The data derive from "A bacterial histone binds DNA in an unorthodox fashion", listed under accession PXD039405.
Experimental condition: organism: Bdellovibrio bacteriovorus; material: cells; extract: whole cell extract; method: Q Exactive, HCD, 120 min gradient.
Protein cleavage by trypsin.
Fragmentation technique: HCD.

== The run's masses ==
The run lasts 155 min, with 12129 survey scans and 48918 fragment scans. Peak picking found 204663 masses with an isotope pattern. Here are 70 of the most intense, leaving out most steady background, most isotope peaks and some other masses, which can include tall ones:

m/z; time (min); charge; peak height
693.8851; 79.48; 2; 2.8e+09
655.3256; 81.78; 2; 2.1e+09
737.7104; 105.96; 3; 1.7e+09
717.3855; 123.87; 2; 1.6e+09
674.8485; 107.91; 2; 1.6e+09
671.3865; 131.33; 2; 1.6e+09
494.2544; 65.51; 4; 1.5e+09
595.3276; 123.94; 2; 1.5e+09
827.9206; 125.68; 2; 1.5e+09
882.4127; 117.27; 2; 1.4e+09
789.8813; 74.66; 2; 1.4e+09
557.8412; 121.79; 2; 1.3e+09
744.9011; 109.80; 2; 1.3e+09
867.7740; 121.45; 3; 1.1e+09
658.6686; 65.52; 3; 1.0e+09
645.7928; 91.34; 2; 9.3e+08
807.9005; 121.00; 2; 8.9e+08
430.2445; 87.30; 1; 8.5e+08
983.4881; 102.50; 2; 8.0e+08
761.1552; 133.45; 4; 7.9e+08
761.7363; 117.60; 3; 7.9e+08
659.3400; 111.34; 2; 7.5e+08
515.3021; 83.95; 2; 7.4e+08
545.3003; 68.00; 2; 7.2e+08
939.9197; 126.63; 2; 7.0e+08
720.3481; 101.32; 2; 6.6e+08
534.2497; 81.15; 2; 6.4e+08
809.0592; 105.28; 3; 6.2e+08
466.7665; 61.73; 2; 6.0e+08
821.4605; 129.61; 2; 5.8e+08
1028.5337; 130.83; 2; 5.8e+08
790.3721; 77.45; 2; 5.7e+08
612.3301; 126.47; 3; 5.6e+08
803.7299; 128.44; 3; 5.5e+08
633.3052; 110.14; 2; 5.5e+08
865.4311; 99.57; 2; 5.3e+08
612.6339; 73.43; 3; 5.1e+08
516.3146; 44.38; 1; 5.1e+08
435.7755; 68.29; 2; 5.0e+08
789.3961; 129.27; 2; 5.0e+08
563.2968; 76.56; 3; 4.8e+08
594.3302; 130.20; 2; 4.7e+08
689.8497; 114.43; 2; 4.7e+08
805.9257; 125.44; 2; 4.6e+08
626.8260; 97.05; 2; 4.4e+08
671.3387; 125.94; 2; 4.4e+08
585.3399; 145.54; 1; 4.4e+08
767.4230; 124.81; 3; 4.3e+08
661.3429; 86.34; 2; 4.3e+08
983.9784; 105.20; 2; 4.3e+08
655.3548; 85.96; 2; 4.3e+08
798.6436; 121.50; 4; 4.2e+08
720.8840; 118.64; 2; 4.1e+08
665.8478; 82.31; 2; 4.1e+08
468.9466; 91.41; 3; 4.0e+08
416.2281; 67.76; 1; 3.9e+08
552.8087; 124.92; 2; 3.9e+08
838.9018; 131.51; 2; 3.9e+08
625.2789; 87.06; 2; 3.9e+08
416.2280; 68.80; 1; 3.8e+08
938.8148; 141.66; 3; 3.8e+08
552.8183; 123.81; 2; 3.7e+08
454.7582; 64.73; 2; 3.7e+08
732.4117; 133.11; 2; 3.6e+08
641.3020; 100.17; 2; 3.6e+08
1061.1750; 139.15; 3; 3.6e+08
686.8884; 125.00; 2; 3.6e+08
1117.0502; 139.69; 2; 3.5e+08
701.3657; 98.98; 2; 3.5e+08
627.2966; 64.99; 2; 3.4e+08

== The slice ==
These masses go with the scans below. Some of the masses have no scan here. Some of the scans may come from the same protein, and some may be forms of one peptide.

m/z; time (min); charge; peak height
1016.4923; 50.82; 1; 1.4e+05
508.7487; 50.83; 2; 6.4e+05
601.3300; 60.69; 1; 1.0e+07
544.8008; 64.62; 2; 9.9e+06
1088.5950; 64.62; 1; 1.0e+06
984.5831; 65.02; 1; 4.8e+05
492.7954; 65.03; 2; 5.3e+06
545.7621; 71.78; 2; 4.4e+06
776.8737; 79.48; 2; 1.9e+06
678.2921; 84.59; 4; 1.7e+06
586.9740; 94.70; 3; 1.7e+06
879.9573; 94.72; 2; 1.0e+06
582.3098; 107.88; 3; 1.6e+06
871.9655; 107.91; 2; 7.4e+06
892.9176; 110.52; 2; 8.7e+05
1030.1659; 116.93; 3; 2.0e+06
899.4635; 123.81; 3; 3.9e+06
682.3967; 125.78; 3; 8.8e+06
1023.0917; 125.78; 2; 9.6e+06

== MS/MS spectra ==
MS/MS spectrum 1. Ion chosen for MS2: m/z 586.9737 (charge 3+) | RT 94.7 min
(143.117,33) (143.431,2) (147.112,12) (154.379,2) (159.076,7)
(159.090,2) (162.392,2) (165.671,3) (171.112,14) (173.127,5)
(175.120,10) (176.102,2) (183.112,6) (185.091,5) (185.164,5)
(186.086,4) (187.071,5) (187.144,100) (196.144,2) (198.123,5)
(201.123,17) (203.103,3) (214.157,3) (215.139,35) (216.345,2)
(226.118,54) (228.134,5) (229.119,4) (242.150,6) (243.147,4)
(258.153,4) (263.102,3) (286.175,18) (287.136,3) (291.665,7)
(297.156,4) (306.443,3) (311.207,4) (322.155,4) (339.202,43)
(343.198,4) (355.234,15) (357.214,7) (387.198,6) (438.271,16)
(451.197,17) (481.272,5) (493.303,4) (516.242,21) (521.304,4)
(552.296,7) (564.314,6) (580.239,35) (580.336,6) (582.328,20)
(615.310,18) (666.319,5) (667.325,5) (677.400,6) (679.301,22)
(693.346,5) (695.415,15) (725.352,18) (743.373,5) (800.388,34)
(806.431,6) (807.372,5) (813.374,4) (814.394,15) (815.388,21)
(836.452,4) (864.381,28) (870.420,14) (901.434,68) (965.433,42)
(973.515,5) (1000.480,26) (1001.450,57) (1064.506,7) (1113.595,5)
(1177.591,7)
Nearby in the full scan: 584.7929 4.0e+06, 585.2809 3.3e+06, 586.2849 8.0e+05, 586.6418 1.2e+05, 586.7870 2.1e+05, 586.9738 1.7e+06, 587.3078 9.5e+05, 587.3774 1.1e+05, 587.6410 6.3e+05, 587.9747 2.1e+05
First choice: TLAAPQLVTGQVEEM(ox)R
Conf.: 0.99
Alternative assignments: none in contention
Annotated peaks: [(159.08, "TG internal"), (173.13, "VT-CO internal"), (175.12, "y1+"), (183.11, "VT-H2O internal"), (186.09, "GQ internal"), (187.14, "a2+"), (198.12, "PQ-CO internal"), (201.12, "VT internal"), (214.16, "QL-CO internal"), (215.14, "b2+"), (226.12, "PQ internal"), (228.13, "QV internal"), (229.12, "VE internal"), (242.15, "QL internal"), (286.18, "b3+"), (287.14, "TGQ internal"), (297.16, "APQ internal"), (322.16, "y2+"), (339.20, "b4-H2O+"), (357.21, "b4+"), (387.20, "y3-CH4SO+"), (438.27, "PQLV internal"), (451.20, "y3+"), (516.24, "y4-CH4SO+"), (564.31, "b6-H2O+"), (580.24, "y4+"), (582.33, "b6+"), (615.31, "y5-CH4SO+"), (677.40, "b7-H2O+"), (679.30, "y5+"), (693.35, "y12-NH3++"), (695.42, "b7+"), (743.37, "y6-CH4SO+"), (800.39, "y7-CH4SO+"), (807.37, "y6+"), (864.38, "y7+"), (901.43, "y8-CH4SO+"), (965.43, "y8+"), (1064.51, "y9+"), (1113.60, "y10-CH4SO+"), (1177.59, "y10+")]

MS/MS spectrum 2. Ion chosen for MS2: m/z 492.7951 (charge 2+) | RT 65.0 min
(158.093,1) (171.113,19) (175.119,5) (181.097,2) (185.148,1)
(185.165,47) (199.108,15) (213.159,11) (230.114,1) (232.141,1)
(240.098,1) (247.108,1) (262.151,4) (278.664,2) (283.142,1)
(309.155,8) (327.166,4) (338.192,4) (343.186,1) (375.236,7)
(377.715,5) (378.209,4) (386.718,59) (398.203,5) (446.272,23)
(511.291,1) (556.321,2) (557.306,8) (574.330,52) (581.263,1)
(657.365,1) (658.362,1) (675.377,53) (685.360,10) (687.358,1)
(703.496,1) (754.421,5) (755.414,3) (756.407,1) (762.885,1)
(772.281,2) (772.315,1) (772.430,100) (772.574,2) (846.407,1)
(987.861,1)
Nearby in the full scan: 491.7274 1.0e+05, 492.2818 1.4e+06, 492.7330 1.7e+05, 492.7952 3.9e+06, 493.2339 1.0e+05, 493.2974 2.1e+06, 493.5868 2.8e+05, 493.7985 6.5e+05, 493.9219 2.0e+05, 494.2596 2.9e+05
First choice: LVPTQALSR
Conf.: 0.99
Alternative assignments: none in contention
Annotated peaks: [(158.09, "y1-NH3+"), (171.11, "PT-CO internal"), (175.12, "y1+"), (181.10, "PT-H2O internal"), (185.17, "a2+"), (199.11, "PT internal"), (213.16, "b2+"), (230.11, "TQ internal"), (262.15, "y2+"), (278.66, "y5-H2O++"), (309.16, "PTQ-H2O internal"), (327.17, "PTQ internal"), (338.19, "y6++"), (375.24, "y3+"), (377.72, "y7-H2O++"), (378.21, "y7-NH3++"), (386.72, "y7++"), (398.20, "PTQA internal"), (446.27, "y4+"), (556.32, "y5-H2O+"), (557.31, "y5-NH3+"), (574.33, "y5+"), (657.37, "y6-H2O+"), (675.38, "y6+"), (754.42, "y7-H2O+"), (772.43, "y7+")]

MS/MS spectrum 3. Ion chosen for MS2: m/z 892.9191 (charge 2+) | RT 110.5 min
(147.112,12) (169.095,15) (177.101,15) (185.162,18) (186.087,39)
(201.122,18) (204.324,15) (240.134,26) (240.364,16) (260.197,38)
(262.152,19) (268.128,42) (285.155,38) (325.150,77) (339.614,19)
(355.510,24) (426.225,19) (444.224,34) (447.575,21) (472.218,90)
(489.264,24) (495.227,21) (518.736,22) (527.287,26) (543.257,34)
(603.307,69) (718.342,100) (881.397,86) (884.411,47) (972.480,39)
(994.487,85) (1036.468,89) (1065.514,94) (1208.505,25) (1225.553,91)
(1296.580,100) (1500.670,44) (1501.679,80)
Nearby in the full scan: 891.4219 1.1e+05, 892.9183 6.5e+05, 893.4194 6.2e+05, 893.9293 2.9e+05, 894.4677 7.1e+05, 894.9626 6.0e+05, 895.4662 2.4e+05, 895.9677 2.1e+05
First choice: QGVGFAC(cam)ALYDNNDLK
Conf.: 0.99
Alternative assignments: none in contention
Annotated peaks: [(147.11, "y1+"), (186.09, "b2+"), (260.20, "y2+"), (268.13, "b3-NH3+"), (285.16, "b3+"), (325.15, "b4-NH3+"), (472.22, "b5-NH3+"), (489.26, "y4+"), (543.26, "b6-NH3+"), (603.31, "y5+"), (718.34, "y6+"), (881.40, "y7+"), (884.41, "precursor-NH3++"), (994.49, "y8+"), (1065.51, "y9+"), (1208.51, "y10-NH3+"), (1225.55, "y10+"), (1296.58, "b12+"), (1500.67, "y13+")]

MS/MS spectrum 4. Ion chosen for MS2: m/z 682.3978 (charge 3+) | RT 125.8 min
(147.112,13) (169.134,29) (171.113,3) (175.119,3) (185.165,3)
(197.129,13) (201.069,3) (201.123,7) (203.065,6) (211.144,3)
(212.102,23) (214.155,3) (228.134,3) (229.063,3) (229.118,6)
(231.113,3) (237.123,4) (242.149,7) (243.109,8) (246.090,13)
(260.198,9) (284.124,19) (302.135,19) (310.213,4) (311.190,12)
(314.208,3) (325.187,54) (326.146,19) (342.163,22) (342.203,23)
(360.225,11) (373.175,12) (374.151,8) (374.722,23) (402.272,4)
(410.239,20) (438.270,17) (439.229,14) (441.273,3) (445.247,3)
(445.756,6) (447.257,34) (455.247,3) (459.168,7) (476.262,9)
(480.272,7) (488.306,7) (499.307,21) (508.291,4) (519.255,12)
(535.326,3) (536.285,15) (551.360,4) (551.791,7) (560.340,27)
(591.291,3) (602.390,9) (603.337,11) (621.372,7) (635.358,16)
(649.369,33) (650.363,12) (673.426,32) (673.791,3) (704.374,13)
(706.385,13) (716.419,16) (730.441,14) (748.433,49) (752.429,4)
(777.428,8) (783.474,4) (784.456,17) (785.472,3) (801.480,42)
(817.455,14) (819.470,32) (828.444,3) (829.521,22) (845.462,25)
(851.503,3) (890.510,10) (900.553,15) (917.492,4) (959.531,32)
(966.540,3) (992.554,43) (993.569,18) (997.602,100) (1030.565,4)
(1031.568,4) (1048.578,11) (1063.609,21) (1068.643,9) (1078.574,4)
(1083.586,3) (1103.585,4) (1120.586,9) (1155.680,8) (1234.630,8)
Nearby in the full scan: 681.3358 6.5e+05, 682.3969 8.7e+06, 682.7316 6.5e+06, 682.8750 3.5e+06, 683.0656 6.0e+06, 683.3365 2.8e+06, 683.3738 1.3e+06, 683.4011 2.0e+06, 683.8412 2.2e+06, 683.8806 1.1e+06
First choice: IPGGNPIVAASAPVQLISGGVK
Conf.: 0.99
Alternative assignments: none in contention
Annotated peaks: [(147.11, "y1+"), (169.13, "PV-CO internal"), (171.11, "VA internal"), (197.13, "PV internal"), (201.12, "IS internal"), (211.14, "b2+"), (212.10, "NP internal"), (214.16, "QL-CO internal"), (228.13, "VQ internal"), (242.15, "QL internal"), (310.21, "PIV internal"), (314.21, "LIS internal"), (325.19, "b4+"), (326.15, "PGGN internal"), (360.23, "y4+"), (438.27, "PVQL internal"), (439.23, "b5+"), (447.26, "y5+"), (499.31, "y10++"), (508.29, "a6+"), (519.26, "b6-NH3+"), (536.29, "b6+"), (560.34, "y6+"), (621.37, "a7+"), (649.37, "b7+"), (673.43, "y7+"), (748.43, "b8+"), (783.47, "y8-H2O+"), (784.46, "y8-NH3+"), (801.48, "y8+"), (819.47, "b9+"), (890.51, "b10+"), (900.55, "y9+"), (959.53, "b11-H2O+"), (966.54, "y21++"), (997.60, "y10+"), (1030.57, "b12-H2O+"), (1031.57, "b12-NH3+"), (1048.58, "b12+"), (1068.64, "y11+"), (1155.68, "y12+")]
Probably mixed in: GVQNFILDGFPR/2 at m/z 681.86, with y1+ 175.12, y4+ 476.26, y5+ 591.29, y6+ 704.37, y7+ 817.46, y9+ 1078.57

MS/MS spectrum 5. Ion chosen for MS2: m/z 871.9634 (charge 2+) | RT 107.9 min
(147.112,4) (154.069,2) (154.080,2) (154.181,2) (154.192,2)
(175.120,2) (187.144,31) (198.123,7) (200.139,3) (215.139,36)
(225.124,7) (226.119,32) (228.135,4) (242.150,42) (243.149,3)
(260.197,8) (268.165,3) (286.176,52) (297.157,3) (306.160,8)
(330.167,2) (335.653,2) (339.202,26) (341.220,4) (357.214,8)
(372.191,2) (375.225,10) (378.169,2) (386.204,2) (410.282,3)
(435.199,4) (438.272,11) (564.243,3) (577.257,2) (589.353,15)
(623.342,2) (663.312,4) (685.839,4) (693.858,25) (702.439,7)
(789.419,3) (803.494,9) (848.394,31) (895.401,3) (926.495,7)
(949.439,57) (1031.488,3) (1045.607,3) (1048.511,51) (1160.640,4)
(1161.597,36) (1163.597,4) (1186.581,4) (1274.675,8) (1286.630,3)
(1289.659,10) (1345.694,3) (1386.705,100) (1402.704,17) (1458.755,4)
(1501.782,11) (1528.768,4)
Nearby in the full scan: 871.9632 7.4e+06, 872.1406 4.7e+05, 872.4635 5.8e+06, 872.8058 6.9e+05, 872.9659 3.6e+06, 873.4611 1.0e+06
Relative to scan 1, this peptide measures about 15.99 Da lighter. Shared peaks include scan 1's b2+, b3+, b4+ and y1+. Shifted by that mass: scan 1's y2+ to 306.16, y3+ to 435.20, y4+ to 564.24, y5+ to 663.31, y7+ to 848.39.
First choice: TLAAPQLVTGQVEEMR
Conf.: 0.99
Alternative assignments: none in contention
Annotated peaks: [(175.12, "y1+"), (187.14, "a2+"), (198.12, "PQ-CO internal"), (200.14, "QV-CO internal"), (215.14, "b2+"), (226.12, "PQ internal"), (228.14, "QV internal"), (242.15, "QL internal"), (268.17, "b3-H2O+"), (286.18, "b3+"), (297.16, "APQ internal"), (306.16, "y2+"), (339.20, "b4-H2O+"), (341.22, "QLV internal"), (357.21, "b4+"), (386.20, "VTGQ internal"), (435.20, "y3+"), (438.27, "PQLV internal"), (564.24, "y4+"), (663.31, "y5+"), (693.86, "y12++"), (848.39, "y7+"), (949.44, "y8+"), (1031.49, "y9-NH3+"), (1048.51, "y9+"), (1161.60, "y10+"), (1289.66, "y11+"), (1386.71, "y12+"), (1528.77, "y14+")]

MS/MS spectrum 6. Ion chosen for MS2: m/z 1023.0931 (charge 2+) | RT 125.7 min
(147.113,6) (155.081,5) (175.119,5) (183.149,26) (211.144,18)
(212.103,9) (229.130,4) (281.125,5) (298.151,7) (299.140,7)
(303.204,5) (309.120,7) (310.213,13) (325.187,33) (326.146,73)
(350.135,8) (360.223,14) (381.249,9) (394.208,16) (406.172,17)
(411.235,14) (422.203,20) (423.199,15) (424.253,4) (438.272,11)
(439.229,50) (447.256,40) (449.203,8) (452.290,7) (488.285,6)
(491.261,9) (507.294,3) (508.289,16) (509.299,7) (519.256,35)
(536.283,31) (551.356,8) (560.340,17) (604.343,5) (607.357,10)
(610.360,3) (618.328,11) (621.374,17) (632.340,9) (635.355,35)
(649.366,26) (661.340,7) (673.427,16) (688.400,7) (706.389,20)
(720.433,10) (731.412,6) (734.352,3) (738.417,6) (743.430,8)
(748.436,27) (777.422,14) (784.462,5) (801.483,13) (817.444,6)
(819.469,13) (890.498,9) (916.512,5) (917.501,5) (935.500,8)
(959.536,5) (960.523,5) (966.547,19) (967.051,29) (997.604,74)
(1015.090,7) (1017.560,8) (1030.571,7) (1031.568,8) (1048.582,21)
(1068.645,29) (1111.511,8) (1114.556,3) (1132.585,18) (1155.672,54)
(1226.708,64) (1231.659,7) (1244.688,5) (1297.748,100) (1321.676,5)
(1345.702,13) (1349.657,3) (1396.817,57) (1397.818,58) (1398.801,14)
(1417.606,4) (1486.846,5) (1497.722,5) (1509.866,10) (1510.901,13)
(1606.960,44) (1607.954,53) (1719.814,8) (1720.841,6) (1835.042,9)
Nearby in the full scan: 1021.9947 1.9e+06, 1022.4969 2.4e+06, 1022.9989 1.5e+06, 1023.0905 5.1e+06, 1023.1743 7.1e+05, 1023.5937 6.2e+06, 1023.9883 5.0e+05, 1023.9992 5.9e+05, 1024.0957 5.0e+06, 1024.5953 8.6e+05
The same neutral mass as scan 4, at another charge and at about the same time. Recurring here: that scan's y5+, y6+, y7+, y8+, y10+, y11+, y12+ and y21++.
First choice: IPGGNPIVAASAPVQLISGGVK
Conf.: 0.99
Alternative assignments: none in contention
Annotated peaks: [(147.11, "y1+"), (155.08, "PG internal"), (183.15, "a2+"), (211.14, "b2+"), (212.10, "NP internal"), (303.20, "y3+"), (310.21, "PIV internal"), (325.19, "b4+"), (326.15, "PGGN internal"), (360.22, "y4+"), (381.25, "PIVA internal"), (411.24, "a5+"), (422.20, "b5-NH3+"), (423.20, "PGGNP internal"), (424.25, "NPIV internal"), (438.27, "PVQL internal"), (439.23, "b5+"), (447.26, "y5+"), (508.29, "a6+"), (519.26, "b6-NH3+"), (536.28, "b6+"), (551.36, "PVQLI internal"), (560.34, "y6+"), (621.37, "a7+"), (632.34, "b7-NH3+"), (649.37, "b7+"), (673.43, "y7+"), (731.41, "b8-NH3+"), (748.44, "b8+"), (784.46, "y8-NH3+"), (801.48, "y8+"), (819.47, "b9+"), (890.50, "b10+"), (959.54, "b11-H2O+"), (960.52, "b11-NH3+"), (966.55, "y21++"), (967.05, "y21++ iso1"), (997.60, "y10+"), (1030.57, "b12-H2O+"), (1031.57, "b12-H2O+ iso1"), (1048.58, "b12+"), (1068.65, "y11+"), (1155.67, "y12+"), (1226.71, "y13+"), (1244.69, "b14+"), (1297.75, "y14+"), (1396.82, "y15+"), (1397.82, "y15+ iso1"), (1606.96, "y17+"), (1607.95, "y17+ iso1"), (1835.04, "y20+")]

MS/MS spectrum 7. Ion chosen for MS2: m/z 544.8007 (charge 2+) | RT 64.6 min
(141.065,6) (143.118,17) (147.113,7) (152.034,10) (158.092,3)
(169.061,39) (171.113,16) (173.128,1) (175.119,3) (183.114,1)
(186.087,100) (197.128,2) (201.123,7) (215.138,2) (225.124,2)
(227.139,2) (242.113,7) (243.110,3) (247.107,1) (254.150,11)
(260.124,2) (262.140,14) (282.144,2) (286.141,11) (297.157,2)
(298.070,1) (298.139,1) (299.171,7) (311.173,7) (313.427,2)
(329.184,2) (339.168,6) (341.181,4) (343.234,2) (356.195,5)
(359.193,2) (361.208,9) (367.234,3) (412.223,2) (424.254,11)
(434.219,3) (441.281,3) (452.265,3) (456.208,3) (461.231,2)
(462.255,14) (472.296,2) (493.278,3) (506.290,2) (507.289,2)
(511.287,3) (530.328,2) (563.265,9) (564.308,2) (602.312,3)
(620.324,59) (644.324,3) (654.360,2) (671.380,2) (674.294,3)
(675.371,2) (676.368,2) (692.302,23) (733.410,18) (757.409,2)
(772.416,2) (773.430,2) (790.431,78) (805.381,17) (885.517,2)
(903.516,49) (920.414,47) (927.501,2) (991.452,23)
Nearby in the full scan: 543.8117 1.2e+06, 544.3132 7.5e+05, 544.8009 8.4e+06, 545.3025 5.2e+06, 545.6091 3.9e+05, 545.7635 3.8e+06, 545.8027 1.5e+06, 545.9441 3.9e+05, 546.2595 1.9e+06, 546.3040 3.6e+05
First choice: GQLGIGTTVDK
Conf.: 0.99
Alternative assignments: none in contention
Annotated peaks: [(147.11, "y1+"), (158.09, "a2+"), (169.06, "b2-NH3+"), (173.13, "TV-CO internal"), (183.11, "TV-H2O internal"), (186.09, "b2+"), (201.12, "TV internal"), (242.11, "GTT-H2O internal"), (260.12, "GTT internal"), (262.14, "y2+"), (282.14, "b3-NH3+"), (299.17, "b3+"), (329.18, "GIGT internal"), (339.17, "b4-NH3+"), (356.20, "b4+"), (359.19, "GTTV internal"), (361.21, "y3+"), (452.27, "y9++"), (462.26, "y4+"), (507.29, "y10-H2O++"), (602.31, "y6-H2O+"), (620.32, "y6+"), (733.41, "y7+"), (772.42, "y8-H2O+"), (790.43, "y8+"), (903.52, "y9+")]
Probably mixed in: VADLEEQMR/2 at m/z 545.76, with b2+ 171.11, y1+ 175.12, b3+ 286.14, y3+ 434.22, y5+ 692.30, y7+ 920.41, y8+ 991.45

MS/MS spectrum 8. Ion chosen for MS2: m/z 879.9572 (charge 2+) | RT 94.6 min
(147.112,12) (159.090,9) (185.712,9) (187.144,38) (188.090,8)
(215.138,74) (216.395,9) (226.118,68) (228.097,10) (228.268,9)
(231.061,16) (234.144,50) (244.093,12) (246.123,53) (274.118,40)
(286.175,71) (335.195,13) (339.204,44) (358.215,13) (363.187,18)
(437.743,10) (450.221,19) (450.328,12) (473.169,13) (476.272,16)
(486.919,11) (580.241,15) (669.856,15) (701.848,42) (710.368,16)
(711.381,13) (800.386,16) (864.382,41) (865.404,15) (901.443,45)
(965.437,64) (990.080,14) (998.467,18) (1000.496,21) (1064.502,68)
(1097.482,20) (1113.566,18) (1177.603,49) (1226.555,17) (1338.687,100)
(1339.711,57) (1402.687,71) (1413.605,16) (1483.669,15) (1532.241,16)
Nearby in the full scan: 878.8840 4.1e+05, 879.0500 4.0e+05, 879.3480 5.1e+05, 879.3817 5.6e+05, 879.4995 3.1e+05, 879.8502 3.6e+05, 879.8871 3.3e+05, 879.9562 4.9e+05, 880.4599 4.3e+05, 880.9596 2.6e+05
Same neutral mass as scan 1, at another charge and at about the same time. Shared peaks include scan 1's b2+, b3+, y4+, y7+, y8+, y9+ and y10+.
First choice: TLAAPQLVTGQVEEM(ox)R
Conf.: 0.99
Alternative assignments: none in contention
Annotated peaks: [(187.14, "a2+"), (215.14, "b2+"), (226.12, "PQ internal"), (286.18, "b3+"), (339.20, "b4-H2O+"), (580.24, "y4+"), (669.86, "y12-CH4SO++"), (701.85, "y12++"), (800.39, "y7-CH4SO+"), (864.38, "y7+"), (965.44, "y8+"), (1000.50, "y9-CH4SO+"), (1064.50, "y9+"), (1177.60, "y10+"), (1402.69, "y12+")]

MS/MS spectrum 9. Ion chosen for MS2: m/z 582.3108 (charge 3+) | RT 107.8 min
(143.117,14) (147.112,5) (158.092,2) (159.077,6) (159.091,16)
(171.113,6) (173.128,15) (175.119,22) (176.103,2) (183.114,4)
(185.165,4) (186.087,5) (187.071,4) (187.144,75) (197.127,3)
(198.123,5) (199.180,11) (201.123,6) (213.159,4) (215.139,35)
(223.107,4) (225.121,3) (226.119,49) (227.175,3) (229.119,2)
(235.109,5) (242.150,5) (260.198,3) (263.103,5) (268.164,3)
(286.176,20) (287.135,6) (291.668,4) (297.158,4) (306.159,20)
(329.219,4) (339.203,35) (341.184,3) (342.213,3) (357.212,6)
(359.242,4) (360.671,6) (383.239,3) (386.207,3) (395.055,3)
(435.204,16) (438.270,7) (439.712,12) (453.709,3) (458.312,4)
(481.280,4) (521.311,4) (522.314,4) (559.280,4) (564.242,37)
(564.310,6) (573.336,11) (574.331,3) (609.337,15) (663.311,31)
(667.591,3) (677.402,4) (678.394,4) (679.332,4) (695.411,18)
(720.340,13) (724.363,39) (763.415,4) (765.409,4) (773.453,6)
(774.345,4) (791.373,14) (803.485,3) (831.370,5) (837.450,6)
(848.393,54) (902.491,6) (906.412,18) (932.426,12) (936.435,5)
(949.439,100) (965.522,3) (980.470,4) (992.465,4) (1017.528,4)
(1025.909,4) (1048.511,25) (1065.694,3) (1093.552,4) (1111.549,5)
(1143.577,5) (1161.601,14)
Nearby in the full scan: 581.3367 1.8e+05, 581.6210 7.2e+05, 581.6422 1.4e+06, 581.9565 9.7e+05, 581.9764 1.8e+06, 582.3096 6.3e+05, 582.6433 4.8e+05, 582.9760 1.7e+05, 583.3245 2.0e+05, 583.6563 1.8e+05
First choice: TLAAPQLVTGQVEEMR at M+2
Conf.: 0.99
Alternative assignments: none in contention
Annotated peaks: [(158.09, "y1-NH3+"), (159.08, "TG internal"), (173.13, "VT-CO internal"), (175.12, "y1+"), (183.11, "VT-H2O internal"), (185.17, "LV-CO internal"), (186.09, "GQ internal"), (187.14, "a2+"), (197.13, "b2-H2O+"), (198.12, "PQ-CO internal"), (201.12, "VT internal"), (213.16, "LV internal"), (215.14, "b2+"), (226.12, "PQ internal"), (229.12, "VE internal"), (242.15, "QL internal"), (268.16, "b3-H2O+"), (286.18, "b3+"), (287.14, "TGQ internal"), (297.16, "APQ internal"), (306.16, "y2+"), (329.22, "a4+"), (339.20, "b4-H2O+"), (357.21, "b4+"), (435.20, "y3+"), (438.27, "PQLV internal"), (564.24, "y4+"), (564.31, "b6-H2O+"), (663.31, "y5+"), (677.40, "b7-H2O+"), (695.41, "b7+"), (774.35, "y6-NH3+"), (791.37, "y6+"), (831.37, "y7-NH3+"), (848.39, "y7+"), (932.43, "y8-NH3+"), (949.44, "y8+"), (1048.51, "y9+"), (1143.58, "y10-H2O+"), (1161.60, "y10+")]

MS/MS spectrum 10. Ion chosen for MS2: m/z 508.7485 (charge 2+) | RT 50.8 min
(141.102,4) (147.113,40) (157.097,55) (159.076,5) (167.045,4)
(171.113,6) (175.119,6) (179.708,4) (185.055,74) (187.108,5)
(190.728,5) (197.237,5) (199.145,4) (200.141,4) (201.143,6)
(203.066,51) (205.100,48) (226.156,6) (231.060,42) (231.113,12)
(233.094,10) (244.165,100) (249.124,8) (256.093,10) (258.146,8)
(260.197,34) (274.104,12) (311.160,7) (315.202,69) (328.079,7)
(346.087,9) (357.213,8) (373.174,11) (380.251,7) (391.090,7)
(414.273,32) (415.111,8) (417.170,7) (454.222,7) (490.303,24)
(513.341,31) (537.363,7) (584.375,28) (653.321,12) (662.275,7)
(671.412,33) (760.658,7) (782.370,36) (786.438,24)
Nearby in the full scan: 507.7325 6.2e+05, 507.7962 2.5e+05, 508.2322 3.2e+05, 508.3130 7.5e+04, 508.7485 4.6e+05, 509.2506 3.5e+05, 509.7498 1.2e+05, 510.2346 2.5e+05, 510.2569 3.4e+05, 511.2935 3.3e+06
First choice: DDDSAVVAPK
Conf.: 0.99
Alternative assignments: none in contention
Annotated peaks: [(147.11, "y1+"), (159.08, "SA internal"), (171.11, "AV internal"), (199.15, "VV internal"), (203.07, "a2+"), (226.16, "y2-H2O+"), (231.06, "b2+"), (244.17, "y2+"), (256.09, "DSA-H2O internal"), (258.15, "SAV internal"), (274.10, "DSA internal"), (315.20, "y3+"), (328.08, "b3-H2O+"), (346.09, "b3+"), (357.21, "SAVV internal"), (373.17, "DSAV internal"), (414.27, "y4+"), (415.11, "b4-H2O+"), (513.34, "y5+"), (584.38, "y6+"), (671.41, "y7+"), (786.44, "y8+")]

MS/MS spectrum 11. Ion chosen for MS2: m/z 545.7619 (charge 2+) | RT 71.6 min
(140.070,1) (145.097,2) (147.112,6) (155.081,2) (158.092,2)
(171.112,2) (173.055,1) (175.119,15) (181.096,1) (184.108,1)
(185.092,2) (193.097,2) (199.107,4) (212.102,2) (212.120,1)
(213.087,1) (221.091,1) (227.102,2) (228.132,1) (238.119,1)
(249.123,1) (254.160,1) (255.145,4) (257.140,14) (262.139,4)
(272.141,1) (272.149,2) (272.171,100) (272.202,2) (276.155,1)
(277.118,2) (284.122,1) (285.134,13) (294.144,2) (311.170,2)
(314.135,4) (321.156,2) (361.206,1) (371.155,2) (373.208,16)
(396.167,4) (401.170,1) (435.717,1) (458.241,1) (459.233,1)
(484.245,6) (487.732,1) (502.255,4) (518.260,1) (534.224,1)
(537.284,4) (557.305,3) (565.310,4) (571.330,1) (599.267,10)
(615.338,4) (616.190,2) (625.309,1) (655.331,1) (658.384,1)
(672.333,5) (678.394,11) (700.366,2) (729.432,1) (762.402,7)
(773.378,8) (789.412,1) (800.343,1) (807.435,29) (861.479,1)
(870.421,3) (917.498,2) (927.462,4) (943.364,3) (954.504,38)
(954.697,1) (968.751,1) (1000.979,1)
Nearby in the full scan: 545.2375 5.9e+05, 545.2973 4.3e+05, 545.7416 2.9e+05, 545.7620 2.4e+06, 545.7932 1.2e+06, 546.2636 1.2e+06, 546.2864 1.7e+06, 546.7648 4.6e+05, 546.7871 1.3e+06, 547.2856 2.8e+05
First choice: YGPTDGLDPR
Conf.: 0.99
Alternative assignments: none in contention
Annotated peaks: [(158.09, "y1-NH3+"), (175.12, "y1+"), (193.10, "a2+"), (221.09, "b2+"), (254.16, "y2-H2O+"), (255.15, "y2-NH3+"), (272.17, "y2+"), (314.14, "PTD internal"), (371.16, "GPTD internal"), (401.17, "DGLD internal"), (435.72, "y8++"), (534.22, "b5+"), (557.31, "y5+"), (599.27, "PTDGLD internal"), (672.33, "y6+"), (773.38, "y7+"), (870.42, "y8+"), (927.46, "y9+")]
Probably mixed in: HFELQVYR/2 at m/z 546.29, with b2+ 285.13, y4+ 565.31, y5+ 678.39, y6+ 807.44, y7+ 954.50

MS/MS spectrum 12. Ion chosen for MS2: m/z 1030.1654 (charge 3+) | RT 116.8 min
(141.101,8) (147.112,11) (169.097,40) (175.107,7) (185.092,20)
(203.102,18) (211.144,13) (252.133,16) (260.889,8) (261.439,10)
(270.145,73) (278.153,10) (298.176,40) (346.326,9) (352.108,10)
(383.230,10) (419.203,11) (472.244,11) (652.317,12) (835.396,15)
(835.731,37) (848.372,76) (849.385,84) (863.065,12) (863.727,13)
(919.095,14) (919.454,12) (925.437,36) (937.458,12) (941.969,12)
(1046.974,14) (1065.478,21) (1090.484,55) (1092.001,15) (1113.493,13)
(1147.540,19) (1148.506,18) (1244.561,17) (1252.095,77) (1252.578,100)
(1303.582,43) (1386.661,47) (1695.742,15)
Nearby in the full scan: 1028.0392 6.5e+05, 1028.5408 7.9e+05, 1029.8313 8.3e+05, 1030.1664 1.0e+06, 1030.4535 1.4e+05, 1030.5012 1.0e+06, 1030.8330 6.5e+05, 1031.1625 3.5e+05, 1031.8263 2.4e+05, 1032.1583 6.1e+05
First choice: TTIPATPLLSGVDSVSMGGHETSPGSC(cam)AVMK at M+1
Conf.: 0.90
Alternative assignments: none in contention
Annotated peaks: [(147.11, "y1+"), (175.11, "a2+"), (185.09, "b2-H2O+"), (203.10, "b2+"), (252.13, "PAT-H2O internal"), (270.15, "PAT internal"), (278.15, "y2+"), (298.18, "b3-H2O+"), (383.23, "TIPA internal"), (849.39, "y8+"), (1046.97, "y21++"), (1090.48, "y22++"), (1148.51, "y11-H2O+"), (1252.10, "y25++"), (1303.58, "y12+"), (1386.66, "y28++")]

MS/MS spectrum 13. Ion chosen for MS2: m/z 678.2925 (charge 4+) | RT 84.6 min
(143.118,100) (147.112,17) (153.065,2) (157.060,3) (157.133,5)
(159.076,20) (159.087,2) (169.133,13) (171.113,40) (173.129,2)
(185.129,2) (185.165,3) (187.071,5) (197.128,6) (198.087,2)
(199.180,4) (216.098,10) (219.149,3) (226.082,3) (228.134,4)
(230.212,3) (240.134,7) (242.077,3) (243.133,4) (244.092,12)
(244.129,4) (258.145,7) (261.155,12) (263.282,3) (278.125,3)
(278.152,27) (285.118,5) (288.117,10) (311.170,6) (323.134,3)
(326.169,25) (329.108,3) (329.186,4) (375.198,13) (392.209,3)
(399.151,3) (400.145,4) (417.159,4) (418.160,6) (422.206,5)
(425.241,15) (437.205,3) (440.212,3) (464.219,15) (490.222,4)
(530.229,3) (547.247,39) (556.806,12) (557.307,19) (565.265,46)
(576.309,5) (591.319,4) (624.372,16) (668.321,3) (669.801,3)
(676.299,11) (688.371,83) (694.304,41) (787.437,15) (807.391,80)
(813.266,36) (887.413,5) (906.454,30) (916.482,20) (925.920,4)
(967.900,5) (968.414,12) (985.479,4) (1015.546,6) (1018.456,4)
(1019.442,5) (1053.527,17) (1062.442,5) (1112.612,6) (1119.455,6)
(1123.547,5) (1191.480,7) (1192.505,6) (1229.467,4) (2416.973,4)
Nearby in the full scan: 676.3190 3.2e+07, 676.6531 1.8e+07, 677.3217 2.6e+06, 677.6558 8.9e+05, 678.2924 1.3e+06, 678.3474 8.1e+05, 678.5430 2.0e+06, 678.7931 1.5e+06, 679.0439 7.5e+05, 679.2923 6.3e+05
First choice: AVSAGSDSTCFVLETGEM(ox)KCMGDNNK
Conf.: 0.45
Alternative assignments: AVSAGSDSTCFVLETGEMKCM(ox)GDNNK [0.45]
These differ only in where the modification sits.
Annotated peaks, assuming the first: [(143.12, "a2+"), (147.11, "y1+"), (171.11, "b2+"), (198.09, "SAG-H2O internal"), (216.10, "SAG internal"), (240.13, "b3-H2O+"), (244.13, "y2-NH3+"), (258.15, "b3+"), (261.16, "y2+"), (288.12, "ETG internal"), (311.17, "b4-H2O+"), (329.19, "b4+"), (375.20, "y3+"), (417.16, "ETGE internal"), (490.22, "y4+"), (530.23, "y5-NH3+"), (547.25, "y5+"), (967.90, "y17++"), (1119.46, "y20++"), (1191.48, "y22++")]

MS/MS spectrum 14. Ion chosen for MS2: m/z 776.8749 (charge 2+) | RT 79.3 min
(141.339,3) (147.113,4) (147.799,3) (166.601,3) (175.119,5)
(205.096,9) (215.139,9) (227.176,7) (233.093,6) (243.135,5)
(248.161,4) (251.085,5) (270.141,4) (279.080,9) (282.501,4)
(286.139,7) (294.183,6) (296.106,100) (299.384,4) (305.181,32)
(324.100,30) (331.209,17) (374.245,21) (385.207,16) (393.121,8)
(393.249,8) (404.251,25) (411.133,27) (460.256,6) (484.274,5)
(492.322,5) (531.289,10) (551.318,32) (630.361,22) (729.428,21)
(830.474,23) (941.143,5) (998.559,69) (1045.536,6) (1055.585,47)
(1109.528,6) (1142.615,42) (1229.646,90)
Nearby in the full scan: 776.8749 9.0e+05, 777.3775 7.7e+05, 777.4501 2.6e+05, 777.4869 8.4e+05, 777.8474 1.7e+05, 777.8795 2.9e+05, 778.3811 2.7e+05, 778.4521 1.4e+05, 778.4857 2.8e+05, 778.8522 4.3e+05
First choice: C(cam)YSSGPATVVAEGVR
Conf.: 0.99
Alternative assignments: none in contention
Annotated peaks: [(175.12, "y1+"), (286.14, "EGV internal"), (296.11, "a2+"), (324.10, "b2+"), (331.21, "y3+"), (393.12, "b3-H2O+"), (411.13, "b3+"), (460.26, "y4+"), (531.29, "y5+"), (630.36, "y6+"), (729.43, "y7+"), (830.47, "y8+"), (998.56, "y10+"), (1055.59, "y11+"), (1142.62, "y12+"), (1229.65, "y13+")]

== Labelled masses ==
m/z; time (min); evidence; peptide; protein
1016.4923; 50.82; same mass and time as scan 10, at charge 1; DDDSAVVAPK; Putative UVB-resistance protein (Q6MKB8)
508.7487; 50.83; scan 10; DDDSAVVAPK; Putative UVB-resistance protein (Q6MKB8)
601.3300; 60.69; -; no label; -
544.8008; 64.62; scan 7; GQLGIGTTVDK; Putative UVB-resistance protein (Q6MKB8)
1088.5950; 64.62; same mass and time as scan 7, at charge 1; GQLGIGTTVDK; Putative UVB-resistance protein (Q6MKB8)
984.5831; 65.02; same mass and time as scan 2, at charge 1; LVPTQALSR; Putative UVB-resistance protein (Q6MKB8)
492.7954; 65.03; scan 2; LVPTQALSR; Putative UVB-resistance protein (Q6MKB8)
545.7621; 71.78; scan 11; YGPTDGLDPR; Putative UVB-resistance protein (Q6MKB8)
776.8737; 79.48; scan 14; C(cam)YSSGPATVVAEGVR; Putative UVB-resistance protein (Q6MKB8)
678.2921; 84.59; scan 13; AVSAGSDSTCFVLETGEM(ox)KCMGDNNK (site uncertain); Putative UVB-resistance protein (Q6MKB8)
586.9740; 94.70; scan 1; TLAAPQLVTGQVEEM(ox)R; Putative UVB-resistance protein (Q6MKB8)
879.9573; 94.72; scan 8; TLAAPQLVTGQVEEM(ox)R; Putative UVB-resistance protein (Q6MKB8)
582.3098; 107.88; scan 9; TLAAPQLVTGQVEEMR at M+2; Putative UVB-resistance protein (Q6MKB8)
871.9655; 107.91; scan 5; TLAAPQLVTGQVEEMR; Putative UVB-resistance protein (Q6MKB8)
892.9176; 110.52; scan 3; QGVGFAC(cam)ALYDNNDLK; Putative UVB-resistance protein (Q6MKB8)
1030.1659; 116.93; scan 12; TTIPATPLLSGVDSVSMGGHETSPGSC(cam)AVMK at M+1; Putative UVB-resistance protein (Q6MKB8)
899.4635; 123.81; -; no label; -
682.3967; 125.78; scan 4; IPGGNPIVAASAPVQLISGGVK; Putative UVB-resistance protein (Q6MKB8)
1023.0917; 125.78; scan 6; IPGGNPIVAASAPVQLISGGVK; Putative UVB-resistance protein (Q6MKB8)

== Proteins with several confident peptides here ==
- Scans 1, 2, 3, 4, 5, 6, 7, 8, 9, 10, 11, 12, 13 and 14: 10 peptides of Putative UVB-resistance protein (Bd2486, Q6MKB8). These scans cover residues 409-418, 424-439, 558-573, 707-728, 737-746, 823-831, 972-1002 and 1059-1110 of its 1128 residues.